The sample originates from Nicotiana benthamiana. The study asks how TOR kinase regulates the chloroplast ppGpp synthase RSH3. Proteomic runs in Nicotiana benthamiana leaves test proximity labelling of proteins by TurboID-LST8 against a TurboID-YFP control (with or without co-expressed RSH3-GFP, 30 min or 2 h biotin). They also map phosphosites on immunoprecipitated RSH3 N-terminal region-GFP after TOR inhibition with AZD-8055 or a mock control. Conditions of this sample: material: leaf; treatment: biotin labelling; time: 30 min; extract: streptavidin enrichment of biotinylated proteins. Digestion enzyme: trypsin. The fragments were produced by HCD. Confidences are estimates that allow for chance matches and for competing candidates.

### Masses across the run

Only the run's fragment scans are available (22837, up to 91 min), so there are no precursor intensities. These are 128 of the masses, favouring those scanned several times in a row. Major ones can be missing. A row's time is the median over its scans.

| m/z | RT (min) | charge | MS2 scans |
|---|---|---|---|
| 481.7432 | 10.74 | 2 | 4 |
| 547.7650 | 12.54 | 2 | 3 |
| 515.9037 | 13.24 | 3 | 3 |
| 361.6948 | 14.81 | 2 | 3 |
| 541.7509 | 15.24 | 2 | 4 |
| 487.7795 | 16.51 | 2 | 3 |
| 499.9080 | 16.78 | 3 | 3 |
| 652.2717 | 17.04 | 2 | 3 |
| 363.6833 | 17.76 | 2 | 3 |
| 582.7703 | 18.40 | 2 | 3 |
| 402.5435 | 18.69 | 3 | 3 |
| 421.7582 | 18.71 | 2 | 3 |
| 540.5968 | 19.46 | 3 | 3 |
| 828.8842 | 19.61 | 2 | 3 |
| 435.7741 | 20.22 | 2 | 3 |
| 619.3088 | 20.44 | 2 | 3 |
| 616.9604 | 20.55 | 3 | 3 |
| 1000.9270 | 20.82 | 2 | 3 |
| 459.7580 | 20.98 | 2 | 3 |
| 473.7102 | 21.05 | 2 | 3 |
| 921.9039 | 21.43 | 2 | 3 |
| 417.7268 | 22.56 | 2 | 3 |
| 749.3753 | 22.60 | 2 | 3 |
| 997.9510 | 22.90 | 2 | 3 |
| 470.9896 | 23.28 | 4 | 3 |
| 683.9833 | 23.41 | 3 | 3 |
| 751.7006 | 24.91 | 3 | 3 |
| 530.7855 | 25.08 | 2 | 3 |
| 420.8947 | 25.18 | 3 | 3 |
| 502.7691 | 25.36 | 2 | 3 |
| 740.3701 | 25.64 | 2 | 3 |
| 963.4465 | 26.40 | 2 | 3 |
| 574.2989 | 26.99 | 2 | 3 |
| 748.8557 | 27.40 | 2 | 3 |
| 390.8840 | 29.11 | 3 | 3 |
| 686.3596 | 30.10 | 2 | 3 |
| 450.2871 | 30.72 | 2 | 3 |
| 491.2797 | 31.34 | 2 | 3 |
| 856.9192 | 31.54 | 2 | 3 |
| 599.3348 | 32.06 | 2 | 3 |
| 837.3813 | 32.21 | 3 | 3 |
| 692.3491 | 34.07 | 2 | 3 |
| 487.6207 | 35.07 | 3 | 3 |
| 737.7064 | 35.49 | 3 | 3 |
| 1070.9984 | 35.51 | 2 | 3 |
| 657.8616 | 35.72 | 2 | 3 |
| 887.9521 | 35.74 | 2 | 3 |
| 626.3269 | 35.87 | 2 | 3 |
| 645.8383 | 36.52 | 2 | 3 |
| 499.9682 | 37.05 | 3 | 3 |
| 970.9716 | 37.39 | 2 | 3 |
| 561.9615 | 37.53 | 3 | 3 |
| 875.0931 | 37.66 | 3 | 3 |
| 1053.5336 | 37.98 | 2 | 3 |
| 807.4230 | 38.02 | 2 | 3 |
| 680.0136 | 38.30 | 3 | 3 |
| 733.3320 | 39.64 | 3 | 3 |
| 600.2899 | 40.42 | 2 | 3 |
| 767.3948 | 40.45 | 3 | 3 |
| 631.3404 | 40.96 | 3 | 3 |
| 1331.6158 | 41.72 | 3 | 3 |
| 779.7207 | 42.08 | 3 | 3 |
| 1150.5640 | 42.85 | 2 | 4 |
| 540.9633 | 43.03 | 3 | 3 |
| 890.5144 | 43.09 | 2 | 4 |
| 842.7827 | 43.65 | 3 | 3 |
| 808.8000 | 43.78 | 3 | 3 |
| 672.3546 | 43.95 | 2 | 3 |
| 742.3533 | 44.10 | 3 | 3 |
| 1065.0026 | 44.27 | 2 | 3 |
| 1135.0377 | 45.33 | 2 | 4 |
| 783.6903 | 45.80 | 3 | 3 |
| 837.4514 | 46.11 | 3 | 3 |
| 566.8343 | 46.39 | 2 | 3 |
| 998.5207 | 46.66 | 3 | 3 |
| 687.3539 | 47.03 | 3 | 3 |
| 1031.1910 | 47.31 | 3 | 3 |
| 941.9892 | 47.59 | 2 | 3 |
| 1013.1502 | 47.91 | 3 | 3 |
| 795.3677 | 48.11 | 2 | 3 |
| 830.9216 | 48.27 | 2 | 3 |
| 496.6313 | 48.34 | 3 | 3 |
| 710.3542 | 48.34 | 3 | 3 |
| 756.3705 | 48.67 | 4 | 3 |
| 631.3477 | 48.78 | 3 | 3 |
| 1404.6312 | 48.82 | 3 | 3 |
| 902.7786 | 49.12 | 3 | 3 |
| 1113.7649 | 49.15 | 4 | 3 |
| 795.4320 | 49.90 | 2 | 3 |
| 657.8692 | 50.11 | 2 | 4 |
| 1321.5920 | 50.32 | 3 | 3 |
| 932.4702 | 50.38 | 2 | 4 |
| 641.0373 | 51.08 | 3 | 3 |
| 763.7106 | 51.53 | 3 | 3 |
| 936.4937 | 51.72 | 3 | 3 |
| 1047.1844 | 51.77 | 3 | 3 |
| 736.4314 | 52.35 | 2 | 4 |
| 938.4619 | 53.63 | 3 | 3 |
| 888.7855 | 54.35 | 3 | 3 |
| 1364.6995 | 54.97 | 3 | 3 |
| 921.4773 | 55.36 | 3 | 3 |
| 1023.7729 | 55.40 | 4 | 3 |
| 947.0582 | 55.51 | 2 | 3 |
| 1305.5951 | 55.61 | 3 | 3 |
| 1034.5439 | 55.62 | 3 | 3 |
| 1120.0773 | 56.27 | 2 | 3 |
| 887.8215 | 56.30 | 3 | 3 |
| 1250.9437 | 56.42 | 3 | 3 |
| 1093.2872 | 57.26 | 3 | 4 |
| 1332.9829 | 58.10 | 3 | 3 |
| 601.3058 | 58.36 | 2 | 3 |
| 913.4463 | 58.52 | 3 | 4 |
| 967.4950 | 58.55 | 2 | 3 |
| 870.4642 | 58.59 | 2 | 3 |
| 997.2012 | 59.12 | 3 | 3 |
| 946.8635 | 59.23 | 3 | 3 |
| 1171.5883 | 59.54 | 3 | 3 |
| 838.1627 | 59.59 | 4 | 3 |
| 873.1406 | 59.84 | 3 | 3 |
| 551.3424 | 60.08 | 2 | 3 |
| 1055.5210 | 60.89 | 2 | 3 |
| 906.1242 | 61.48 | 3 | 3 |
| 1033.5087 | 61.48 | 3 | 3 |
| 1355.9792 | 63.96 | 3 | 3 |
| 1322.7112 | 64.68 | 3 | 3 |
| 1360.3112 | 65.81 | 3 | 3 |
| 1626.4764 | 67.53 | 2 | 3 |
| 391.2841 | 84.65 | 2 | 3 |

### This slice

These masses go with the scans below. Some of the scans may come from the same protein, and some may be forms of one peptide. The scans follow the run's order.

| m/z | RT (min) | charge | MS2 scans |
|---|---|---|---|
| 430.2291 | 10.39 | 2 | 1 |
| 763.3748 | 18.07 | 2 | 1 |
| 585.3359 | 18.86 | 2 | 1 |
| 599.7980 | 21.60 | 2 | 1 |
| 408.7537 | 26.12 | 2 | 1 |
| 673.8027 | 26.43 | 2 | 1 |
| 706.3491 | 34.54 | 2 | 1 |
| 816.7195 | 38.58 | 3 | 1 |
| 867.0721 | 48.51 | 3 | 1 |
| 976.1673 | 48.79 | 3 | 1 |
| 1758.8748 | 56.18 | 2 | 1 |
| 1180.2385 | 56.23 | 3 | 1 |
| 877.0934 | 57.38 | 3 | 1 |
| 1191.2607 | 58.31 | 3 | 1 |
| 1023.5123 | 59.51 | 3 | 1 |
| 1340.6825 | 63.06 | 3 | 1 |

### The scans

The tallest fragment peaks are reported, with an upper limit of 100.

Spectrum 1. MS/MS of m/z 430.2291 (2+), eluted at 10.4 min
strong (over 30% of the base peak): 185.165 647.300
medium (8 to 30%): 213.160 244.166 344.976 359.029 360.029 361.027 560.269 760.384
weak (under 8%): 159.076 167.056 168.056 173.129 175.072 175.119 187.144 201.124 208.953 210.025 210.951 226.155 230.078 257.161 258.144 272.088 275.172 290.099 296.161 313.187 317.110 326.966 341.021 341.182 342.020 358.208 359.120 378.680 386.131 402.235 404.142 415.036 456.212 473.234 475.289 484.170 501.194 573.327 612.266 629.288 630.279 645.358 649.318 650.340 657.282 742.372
Top hit: VLSSDNPK, probability 99%
Identified fragments:
173.129	internal-LS-CO
175.072	internal-SS
185.165	a2
201.124	internal-LS
213.160	b2
226.155	y2-H2O
230.078	internal-DN
244.166	y2
272.088	internal-SSD-H2O
290.099	internal-SSD
317.110	internal-SDN
341.182	y3-NH3
358.208	y3
404.142	internal-SSDN
456.212	y4-NH3
473.234	y4
560.269	y5
629.288	y6-H2O
630.279	y6-NH3
647.300	y6
742.372	y7-H2O
760.384	y7

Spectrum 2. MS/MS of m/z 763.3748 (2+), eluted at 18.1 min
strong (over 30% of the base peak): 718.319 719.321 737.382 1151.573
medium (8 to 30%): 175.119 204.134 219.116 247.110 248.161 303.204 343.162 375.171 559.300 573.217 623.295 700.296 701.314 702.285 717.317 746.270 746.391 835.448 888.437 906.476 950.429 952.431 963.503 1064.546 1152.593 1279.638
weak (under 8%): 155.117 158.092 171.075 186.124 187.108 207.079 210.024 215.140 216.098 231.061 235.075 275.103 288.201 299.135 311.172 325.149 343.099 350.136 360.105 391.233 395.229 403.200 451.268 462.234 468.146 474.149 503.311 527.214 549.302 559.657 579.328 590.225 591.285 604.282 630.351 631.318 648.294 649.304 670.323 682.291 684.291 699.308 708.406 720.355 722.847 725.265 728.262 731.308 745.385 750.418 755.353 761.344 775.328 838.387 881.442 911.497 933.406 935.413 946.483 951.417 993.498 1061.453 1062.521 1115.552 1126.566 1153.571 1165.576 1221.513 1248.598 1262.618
Top hit: M(ox)VQSTGAANAQYLR, probability 99%
Identified fragments:
158.092	y1-NH3
175.119	y1
219.116	a2
247.110	b2
288.201	y2
311.172	b3-CH4SO
375.171	b3
451.268	y3
579.328	y4
631.318	y12-H2O++
835.448	y7
906.476	y8
946.483	y9-NH3
963.503	y9
1064.546	y10
1151.573	y11
1221.513	b12-NH3
1262.618	y12-NH3
1279.638	y12

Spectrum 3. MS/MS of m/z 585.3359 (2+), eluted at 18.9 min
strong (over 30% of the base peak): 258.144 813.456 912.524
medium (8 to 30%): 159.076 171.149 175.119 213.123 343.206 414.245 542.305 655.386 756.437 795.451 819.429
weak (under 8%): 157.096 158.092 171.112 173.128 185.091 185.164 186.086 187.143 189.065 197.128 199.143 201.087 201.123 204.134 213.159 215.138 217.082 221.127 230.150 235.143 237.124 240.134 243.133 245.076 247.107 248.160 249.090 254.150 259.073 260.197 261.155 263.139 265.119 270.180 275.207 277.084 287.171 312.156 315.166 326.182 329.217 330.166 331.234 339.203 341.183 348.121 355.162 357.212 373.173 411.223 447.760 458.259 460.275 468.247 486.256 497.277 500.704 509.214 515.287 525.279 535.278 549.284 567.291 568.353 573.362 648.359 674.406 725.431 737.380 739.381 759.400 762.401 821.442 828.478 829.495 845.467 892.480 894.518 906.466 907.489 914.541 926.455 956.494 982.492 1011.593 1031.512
Top hit: SAVVGTIQAPAR, probability 99%
Identified fragments:
157.096	internal-VG
158.092	y1-NH3
159.076	b2
171.112	internal-AV
171.149	internal-VV-CO
175.119	y1
187.143	internal-TI-CO
197.128	internal-TI-H2O
199.143	internal-VV
215.138	internal-TI
230.150	a3
240.134	b3-H2O
258.144	b3
270.180	internal-AVV
326.182	y3-NH3
329.217	a4
339.203	b4-H2O
343.206	y3
357.212	b4
414.245	y4
447.760	y9-H2O++
525.279	y5-NH3
542.305	y5
655.386	y6
795.451	y8-H2O
813.456	y8
894.518	y9-H2O
907.489	b10-NH3
912.524	y9
1011.593	y10

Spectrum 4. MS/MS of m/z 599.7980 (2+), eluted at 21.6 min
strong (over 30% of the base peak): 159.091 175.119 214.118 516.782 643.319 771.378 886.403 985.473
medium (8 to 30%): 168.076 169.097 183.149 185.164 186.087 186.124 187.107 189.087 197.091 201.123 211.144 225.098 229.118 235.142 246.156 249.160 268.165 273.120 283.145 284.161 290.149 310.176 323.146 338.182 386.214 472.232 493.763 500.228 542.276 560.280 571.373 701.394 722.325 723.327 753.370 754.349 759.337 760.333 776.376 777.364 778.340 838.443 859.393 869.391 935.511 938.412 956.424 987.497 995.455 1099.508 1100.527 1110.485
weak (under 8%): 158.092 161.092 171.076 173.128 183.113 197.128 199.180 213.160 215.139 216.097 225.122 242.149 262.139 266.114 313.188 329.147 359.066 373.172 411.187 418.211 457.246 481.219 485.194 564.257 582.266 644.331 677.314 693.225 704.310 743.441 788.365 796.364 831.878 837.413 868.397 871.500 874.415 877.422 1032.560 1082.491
Top hit: VNVDQTGFYR, probability 99%
Identified fragments:
158.092	y1-NH3
175.119	y1
186.124	a2
197.091	b2-NH3
214.118	b2
313.188	b3
329.147	internal-NVD
338.182	y2
411.187	b4-NH3
542.276	y4
643.319	y5
753.370	y6-H2O
754.349	y6-NH3
771.378	y6
868.397	y7-H2O
886.403	y7
985.473	y8
1082.491	y9-NH3
1099.508	y9

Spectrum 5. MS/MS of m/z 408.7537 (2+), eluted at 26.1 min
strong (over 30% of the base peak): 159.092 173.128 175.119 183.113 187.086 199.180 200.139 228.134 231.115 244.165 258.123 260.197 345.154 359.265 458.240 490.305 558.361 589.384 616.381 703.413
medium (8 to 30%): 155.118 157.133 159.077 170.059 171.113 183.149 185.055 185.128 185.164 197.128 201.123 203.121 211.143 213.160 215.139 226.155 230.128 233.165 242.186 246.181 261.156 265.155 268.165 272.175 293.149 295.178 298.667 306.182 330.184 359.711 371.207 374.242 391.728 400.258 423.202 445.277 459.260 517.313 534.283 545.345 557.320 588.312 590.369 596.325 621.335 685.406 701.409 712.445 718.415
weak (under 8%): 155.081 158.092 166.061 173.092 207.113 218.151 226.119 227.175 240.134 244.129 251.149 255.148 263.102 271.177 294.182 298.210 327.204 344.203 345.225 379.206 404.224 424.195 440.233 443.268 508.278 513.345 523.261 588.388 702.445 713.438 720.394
Top hit: NLVMVLK, probability 95%
Identified fragments:
200.139	a2
228.134	b2
242.186	y2-H2O
260.197	y2
327.204	b3
330.184	internal-VMV
344.203	internal-LVM
359.265	y3
440.233	b4-H2O
443.268	internal-LVMV
458.240	b4
490.305	y4
557.320	b5
589.384	y5
702.445	y6

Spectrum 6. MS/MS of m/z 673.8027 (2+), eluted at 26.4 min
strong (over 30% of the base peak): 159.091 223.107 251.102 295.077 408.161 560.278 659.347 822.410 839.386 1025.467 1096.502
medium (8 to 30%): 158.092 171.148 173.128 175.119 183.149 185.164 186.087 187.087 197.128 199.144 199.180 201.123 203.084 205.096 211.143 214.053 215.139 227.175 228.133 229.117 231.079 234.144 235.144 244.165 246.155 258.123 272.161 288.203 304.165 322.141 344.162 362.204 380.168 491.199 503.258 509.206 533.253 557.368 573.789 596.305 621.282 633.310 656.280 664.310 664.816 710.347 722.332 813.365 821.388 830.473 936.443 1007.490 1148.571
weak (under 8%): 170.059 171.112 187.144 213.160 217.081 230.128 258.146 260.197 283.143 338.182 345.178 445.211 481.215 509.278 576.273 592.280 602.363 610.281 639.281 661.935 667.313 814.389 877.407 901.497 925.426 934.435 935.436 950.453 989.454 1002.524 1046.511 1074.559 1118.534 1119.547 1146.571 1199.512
Top hit: SYAWENSFQSK, probability 99%
Identified fragments:
159.091	imm. W
223.107	a2
234.144	y2
251.102	b2
322.141	b3
345.178	y3-NH3
362.204	y3
509.278	y4
596.305	y5
621.282	y10-H2O++
710.347	y6
821.388	y7-H2O
839.386	y7
1025.467	y8
1096.502	y9

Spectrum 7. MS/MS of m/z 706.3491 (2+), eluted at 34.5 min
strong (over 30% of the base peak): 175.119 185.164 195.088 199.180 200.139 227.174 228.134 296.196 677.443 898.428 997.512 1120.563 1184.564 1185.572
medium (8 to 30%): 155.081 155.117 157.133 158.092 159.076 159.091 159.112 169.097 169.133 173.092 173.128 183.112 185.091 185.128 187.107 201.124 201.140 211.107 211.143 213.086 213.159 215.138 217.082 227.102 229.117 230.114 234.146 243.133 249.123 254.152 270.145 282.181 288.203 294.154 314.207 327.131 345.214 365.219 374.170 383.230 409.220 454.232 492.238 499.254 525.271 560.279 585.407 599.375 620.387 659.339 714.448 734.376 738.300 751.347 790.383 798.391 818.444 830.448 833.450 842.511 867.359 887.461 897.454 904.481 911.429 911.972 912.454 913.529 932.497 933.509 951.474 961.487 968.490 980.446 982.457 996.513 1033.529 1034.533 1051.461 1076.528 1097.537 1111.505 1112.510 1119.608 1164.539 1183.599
Top hit: NLSEAVM(ox)ELAYR, probability 99%
Identified fragments:
158.092	y1-NH3
175.119	y1
200.139	a2
201.140	a2 iso1
211.107	b2-NH3
228.134	b2
409.220	y3
798.391	y6
833.450	y7-CH4SO
897.454	y7
951.474	y8-NH3
968.490	y8
1033.529	y9-CH4SO
1034.533	y9-CH4SO iso1
1097.537	y9
1120.563	y10-CH4SO
1184.564	y10
1185.572	y10 iso1

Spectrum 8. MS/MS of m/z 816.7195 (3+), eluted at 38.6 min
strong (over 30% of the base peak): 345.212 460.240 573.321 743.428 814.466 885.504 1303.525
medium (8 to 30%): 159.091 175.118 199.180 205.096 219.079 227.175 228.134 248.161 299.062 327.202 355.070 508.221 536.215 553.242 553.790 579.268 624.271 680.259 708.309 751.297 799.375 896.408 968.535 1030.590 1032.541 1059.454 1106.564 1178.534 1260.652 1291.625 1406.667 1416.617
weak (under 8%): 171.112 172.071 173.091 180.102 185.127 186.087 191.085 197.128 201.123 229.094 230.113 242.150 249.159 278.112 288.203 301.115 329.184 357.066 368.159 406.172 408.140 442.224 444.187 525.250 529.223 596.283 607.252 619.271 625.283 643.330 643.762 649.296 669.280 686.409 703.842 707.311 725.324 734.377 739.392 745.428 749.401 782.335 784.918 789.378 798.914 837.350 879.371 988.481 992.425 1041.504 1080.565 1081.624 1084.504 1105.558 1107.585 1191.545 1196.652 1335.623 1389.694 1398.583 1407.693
Top hit: FGYNAATGNYEDLM(ox)AAGIIDPTK, probability 99%
Identified fragments:
171.112	internal-GI
172.071	internal-GN
173.091	internal-AT
186.087	internal-NA
191.085	internal-M(ox)A-CO
199.180	internal-II-CO
205.096	b2
219.079	internal-M(ox)A
227.175	internal-II
230.113	internal-ATG
242.150	internal-AGI
248.161	y2
278.112	internal-YN
327.202	y3-H2O
345.212	y3
368.159	b3
406.172	internal-GYNA
408.140	internal-YED
442.224	y4-H2O
460.240	y4
536.215	b5-NH3
553.242	b5
573.321	y5
596.283	a6
607.252	b6-NH3
624.271	b6
686.409	y6
707.311	b7-H2O
725.324	b7
743.428	y7
814.466	y8
879.371	b9-NH3
885.504	y9
968.535	y10-CH4SO
1032.541	y10
1059.454	b10
1081.624	y11-CH4SO
1196.652	y12-CH4SO
1260.652	y12
1303.525	b12
1389.694	y13
1398.583	b13-H2O
1416.617	b13

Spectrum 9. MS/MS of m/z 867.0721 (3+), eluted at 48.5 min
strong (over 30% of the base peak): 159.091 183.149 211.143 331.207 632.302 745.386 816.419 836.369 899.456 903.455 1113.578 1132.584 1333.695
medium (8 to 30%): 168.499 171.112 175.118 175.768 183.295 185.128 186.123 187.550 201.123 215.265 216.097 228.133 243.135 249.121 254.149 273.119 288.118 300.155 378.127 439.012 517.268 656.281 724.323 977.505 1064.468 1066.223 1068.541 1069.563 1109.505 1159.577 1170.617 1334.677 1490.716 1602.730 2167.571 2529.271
Top hit: AVYSNSDVC(cam)IFDDPLSALDADVGR, probability 90%
Identified fragments:
171.112	b2
175.118	y1
300.155	internal-ALD
331.207	y3
378.127	internal-FDD
517.268	y5
632.302	y6
745.386	y7
816.419	y8
836.369	b8
903.455	y9
1109.505	b10
1113.578	y11
1490.716	y14

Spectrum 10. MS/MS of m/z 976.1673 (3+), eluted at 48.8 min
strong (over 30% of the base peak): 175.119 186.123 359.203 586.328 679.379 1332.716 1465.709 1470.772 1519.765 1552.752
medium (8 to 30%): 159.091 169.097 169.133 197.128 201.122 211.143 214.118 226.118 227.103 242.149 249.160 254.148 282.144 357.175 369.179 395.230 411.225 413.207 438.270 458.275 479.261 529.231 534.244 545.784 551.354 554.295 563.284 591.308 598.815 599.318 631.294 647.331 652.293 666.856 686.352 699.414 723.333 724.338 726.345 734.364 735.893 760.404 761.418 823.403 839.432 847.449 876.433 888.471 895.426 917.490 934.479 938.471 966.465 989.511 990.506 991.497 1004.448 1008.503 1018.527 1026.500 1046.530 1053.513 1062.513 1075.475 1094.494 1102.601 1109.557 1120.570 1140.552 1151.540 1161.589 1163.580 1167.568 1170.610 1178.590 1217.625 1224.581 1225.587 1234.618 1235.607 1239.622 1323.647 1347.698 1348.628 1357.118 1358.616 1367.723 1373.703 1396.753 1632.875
Top hit: ALSSAYMPIGAVLVSPEVSDVIYSQSNK isolated at M+1, probability 90%
Identified fragments:
254.148	b3-H2O
282.144	y5++
563.284	y5
724.338	b7
726.345	y6
839.432	y7
934.479	b9
991.497	b10
1053.513	y9
1062.513	b11
1140.552	y10
1161.589	b12
1239.622	y11
1465.709	y13
1552.752	y14

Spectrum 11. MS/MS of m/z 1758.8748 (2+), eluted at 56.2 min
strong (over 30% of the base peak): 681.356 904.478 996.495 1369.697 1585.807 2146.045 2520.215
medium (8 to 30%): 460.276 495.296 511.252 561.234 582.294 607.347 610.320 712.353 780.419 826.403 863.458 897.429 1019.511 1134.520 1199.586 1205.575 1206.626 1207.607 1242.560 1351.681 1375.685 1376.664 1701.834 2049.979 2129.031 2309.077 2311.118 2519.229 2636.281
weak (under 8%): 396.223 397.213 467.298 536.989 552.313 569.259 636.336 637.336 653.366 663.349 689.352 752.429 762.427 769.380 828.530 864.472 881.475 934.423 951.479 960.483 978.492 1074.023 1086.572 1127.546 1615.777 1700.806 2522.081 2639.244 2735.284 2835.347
Top hit: VAGGPLGEVTDPLYPGGSFDPLGLADDPEAFAELK isolated at M+2, probability 99%
Identified fragments:
460.276	y4
467.298	a6
495.296	b6
552.313	b7
607.347	y5
663.349	b8-H2O
681.356	b8
752.429	a9
762.427	b9-H2O
780.419	b9
863.458	b10-H2O
881.475	b10
904.478	y8
978.492	b11-H2O
996.495	b11
1019.511	y9
1134.520	y10
1205.575	y11
1206.626	b13
1351.681	b14-H2O
1369.697	b14
1375.685	y13
1585.807	y15
1615.777	y31++
1700.806	y16
2129.031	y21-NH3
2146.045	y21
2309.077	y22
2519.229	y24
2520.215	y24 iso1
2735.284	y26

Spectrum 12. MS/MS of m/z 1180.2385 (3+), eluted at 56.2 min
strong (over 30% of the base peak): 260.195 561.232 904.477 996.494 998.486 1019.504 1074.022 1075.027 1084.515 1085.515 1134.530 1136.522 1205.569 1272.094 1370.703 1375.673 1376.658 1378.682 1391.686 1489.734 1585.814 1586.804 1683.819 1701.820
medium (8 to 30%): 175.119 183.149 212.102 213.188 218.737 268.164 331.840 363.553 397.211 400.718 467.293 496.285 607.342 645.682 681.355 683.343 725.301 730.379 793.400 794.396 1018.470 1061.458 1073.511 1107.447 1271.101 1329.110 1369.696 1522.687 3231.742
Top hit: VAGGPLGEVTDPLYPGGSFDPLGLADDPEAFAELK + an aluminium ion in place of three protons (+23.958 Da) (site open), probability 40%
Identified fragments:
212.102	internal-GGP
260.195	y2
268.164	internal-GPL
607.342	y5
681.355	b8
793.400	y15++
904.477	y8
996.494	b11
1019.504	y9
1085.515	y21++
1134.530	y10
1205.569	y11
1272.094	y24++
1369.696	b14
1375.673	y13
1522.687	y29++
1585.814	y15
1586.804	y15 iso1

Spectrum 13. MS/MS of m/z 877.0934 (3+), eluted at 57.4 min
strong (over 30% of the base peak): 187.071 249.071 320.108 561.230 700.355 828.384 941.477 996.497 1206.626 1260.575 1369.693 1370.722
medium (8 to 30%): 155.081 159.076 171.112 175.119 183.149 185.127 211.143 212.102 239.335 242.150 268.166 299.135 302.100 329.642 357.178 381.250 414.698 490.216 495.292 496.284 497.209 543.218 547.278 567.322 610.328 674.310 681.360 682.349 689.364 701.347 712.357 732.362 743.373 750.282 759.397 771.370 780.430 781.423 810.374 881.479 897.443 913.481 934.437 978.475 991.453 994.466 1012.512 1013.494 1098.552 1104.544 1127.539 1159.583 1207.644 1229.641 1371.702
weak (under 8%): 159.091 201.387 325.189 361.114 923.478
Top hit: VAGGPLGEVTDPLYPGGSFDPLGLADD, probability 90%
Identified fragments:
171.112	b2
212.102	internal-GGP
242.150	internal-GLA
249.071	y2
268.166	internal-GPL
299.135	internal-PGGS
302.100	y3-H2O
320.108	y3
325.189	internal-GGPL
357.178	internal-GLAD
381.250	internal-PLGL
490.216	y5
495.292	b6
561.230	internal-PGGSFD
681.360	b8
682.349	y7-H2O
700.355	y7
780.430	b9
881.479	b10
978.475	b11-H2O
996.497	b11
1206.626	b13
1260.575	y13
1369.693	b14

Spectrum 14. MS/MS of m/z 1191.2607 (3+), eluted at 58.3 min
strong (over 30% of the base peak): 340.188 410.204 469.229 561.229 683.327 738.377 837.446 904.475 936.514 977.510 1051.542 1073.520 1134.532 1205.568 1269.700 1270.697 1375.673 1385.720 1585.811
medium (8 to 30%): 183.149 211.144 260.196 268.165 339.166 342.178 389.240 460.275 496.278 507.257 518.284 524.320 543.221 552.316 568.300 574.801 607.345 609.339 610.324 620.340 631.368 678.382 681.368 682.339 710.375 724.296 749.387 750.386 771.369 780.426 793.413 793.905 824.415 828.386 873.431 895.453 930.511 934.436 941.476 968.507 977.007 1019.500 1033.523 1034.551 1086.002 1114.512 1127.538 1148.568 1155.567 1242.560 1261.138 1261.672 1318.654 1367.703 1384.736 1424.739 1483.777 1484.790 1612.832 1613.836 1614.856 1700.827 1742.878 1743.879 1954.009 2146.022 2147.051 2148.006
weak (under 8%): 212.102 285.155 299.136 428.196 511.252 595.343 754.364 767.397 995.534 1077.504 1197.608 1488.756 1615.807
Top hit: (cam)-VAGGPLGEVTDPLYPGGSFDPLGLADDPEAFAELK, probability 70%
Identified fragments:
212.102	internal-GGP
260.196	y2
268.165	internal-GPL
285.155	b3
299.136	internal-PGGS
342.178	b4
389.240	y3
460.275	y4
496.278	internal-PLGEV
524.320	a6
552.316	b6
561.229	internal-PGGSFD
607.345	y5
609.339	b7
678.382	y6
738.377	b8
793.413	y15++
837.446	b9
904.475	y8
1019.500	y9
1073.520	y21++
1134.532	y10
1205.568	y11
1318.654	y12
1375.673	y13
1488.756	y14
1585.811	y15
1700.827	y16
2146.022	y21

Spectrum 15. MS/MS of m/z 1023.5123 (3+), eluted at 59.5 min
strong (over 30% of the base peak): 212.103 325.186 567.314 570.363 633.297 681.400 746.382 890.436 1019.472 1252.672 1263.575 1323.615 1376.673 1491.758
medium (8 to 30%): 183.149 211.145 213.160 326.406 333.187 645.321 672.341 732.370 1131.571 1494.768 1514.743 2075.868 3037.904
Top hit: VAGDTIM(ox)MSPPFIVTPEEVDELISIYGK isolated at M+1, probability 35%; or VAGDTIMM(ox)SPPFIVTPEEVDELISIYGK isolated at M+1, probability 25%
The fragments leave the site open.
Identified fragments for the first candidate:
567.314	y5
746.382	y13++
1263.575	b12
1491.758	y13

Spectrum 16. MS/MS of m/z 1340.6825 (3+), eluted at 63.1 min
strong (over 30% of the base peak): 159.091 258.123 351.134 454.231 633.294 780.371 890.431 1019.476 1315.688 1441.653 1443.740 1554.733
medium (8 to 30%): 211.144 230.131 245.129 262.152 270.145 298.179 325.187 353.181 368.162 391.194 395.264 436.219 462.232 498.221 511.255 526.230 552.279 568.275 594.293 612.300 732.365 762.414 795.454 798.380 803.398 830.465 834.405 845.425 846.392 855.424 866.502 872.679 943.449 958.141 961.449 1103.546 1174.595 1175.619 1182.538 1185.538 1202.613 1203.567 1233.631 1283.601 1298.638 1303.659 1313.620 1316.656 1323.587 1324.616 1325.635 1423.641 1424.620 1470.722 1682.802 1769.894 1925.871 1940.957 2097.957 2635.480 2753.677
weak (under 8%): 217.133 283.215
Top hit: no confident match

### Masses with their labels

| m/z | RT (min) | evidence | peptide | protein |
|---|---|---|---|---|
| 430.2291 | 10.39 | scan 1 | VLSSDNPK | Chaperonin 60 subunit beta 2, chloroplastic (A0A1U7XDU4) |
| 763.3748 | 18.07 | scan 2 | M(ox)VQSTGAANAQYLR | ABC transporter C family member 2 isoform X1 (A0AC58SP70) |
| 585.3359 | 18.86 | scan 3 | SAVVGTIQAPAR | Large ribosomal subunit protein uL10c (A0A1U7VU67) |
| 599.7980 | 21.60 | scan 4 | VNVDQTGFYR | Aminopeptidase (A0A1U7YUA0) |
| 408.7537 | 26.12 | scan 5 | NLVMVLK | Large ribosomal subunit protein uL10c (A0A1U7VU67) |
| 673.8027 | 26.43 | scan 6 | SYAWENSFQSK | ABC transporter C family member 2 isoform X1 (A0AC58SP70) |
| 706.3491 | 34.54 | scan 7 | NLSEAVM(ox)ELAYR | Aminopeptidase (A0A1U7YUA0) |
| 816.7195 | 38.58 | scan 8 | FGYNAATGNYEDLM(ox)AAGIIDPTK | Chaperonin 60 subunit beta 2, chloroplastic (A0A1U7XDU4) |
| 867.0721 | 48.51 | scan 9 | AVYSNSDVC(cam)IFDDPLSALDADVGR | ABC transporter C family member 2 isoform X1 (A0AC58SP70) |
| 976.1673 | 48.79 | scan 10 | ALSSAYMPIGAVLVSPEVSDVIYSQSNK isolated at M+1 | Gamma aminobutyrate transaminase 1, mitochondrial (A0A1U7Z232) |
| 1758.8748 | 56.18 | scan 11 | VAGGPLGEVTDPLYPGGSFDPLGLADDPEAFAELK isolated at M+2 | CAB7 |
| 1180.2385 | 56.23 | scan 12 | VAGGPLGEVTDPLYPGGSFDPLGLADDPEAFAELK plus an aluminium ion in place of three protons (+23.958 Da), site not determined (only a guess) | CAB7, if the peptide is right |
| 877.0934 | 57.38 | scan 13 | VAGGPLGEVTDPLYPGGSFDPLGLADD | CAB7 |
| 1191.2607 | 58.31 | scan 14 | (cam)-VAGGPLGEVTDPLYPGGSFDPLGLADDPEAFAELK (uncertain) | CAB7, if the peptide is right |
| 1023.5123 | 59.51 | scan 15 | VAGDTIM(ox)MSPPFIVTPEEVDELISIYGK isolated at M+1 (only a guess) | Gamma aminobutyrate transaminase 1, mitochondrial (A0A1U7Z232), if the peptide is right |
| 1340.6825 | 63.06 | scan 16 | unlabelled | - |

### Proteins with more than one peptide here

- Scans 1 and 8: 2 peptides of Chaperonin 60 subunit beta 2, chloroplastic (LOC104237729, A0A1U7XDU4, Nicotiana sylvestris). These scans cover residues 524-554 of its 599 residues.
- Scans 2, 6 and 9: 3 peptides of ABC transporter C family member 2 isoform X1 (LOC107792562, A0AC58SP70, Nicotiana tabacum). These scans cover residues 494-504, 754-777 and 1468-1481 of its 1619 residues.
- Scans 3 and 5: 2 peptides of Large ribosomal subunit protein uL10c (LOC104220685, A0A1U7VU67, Nicotiana sylvestris). These scans cover residues 196-214 of its 227 residues.
- Scans 4 and 7: 2 peptides of Aminopeptidase (LOC104247919, A0A1U7YUA0, Nicotiana sylvestris). These scans cover residues 535-544 and 863-874 of its 876 residues.
- Scans 11 and 13: 2 peptides of Chlorophyll a-b binding protein 7, chloroplastic (CAB7, P27491, Nicotiana tabacum). These scans cover residues 178-212 of its 267 residues. Scans 12 and 14 may belong here too.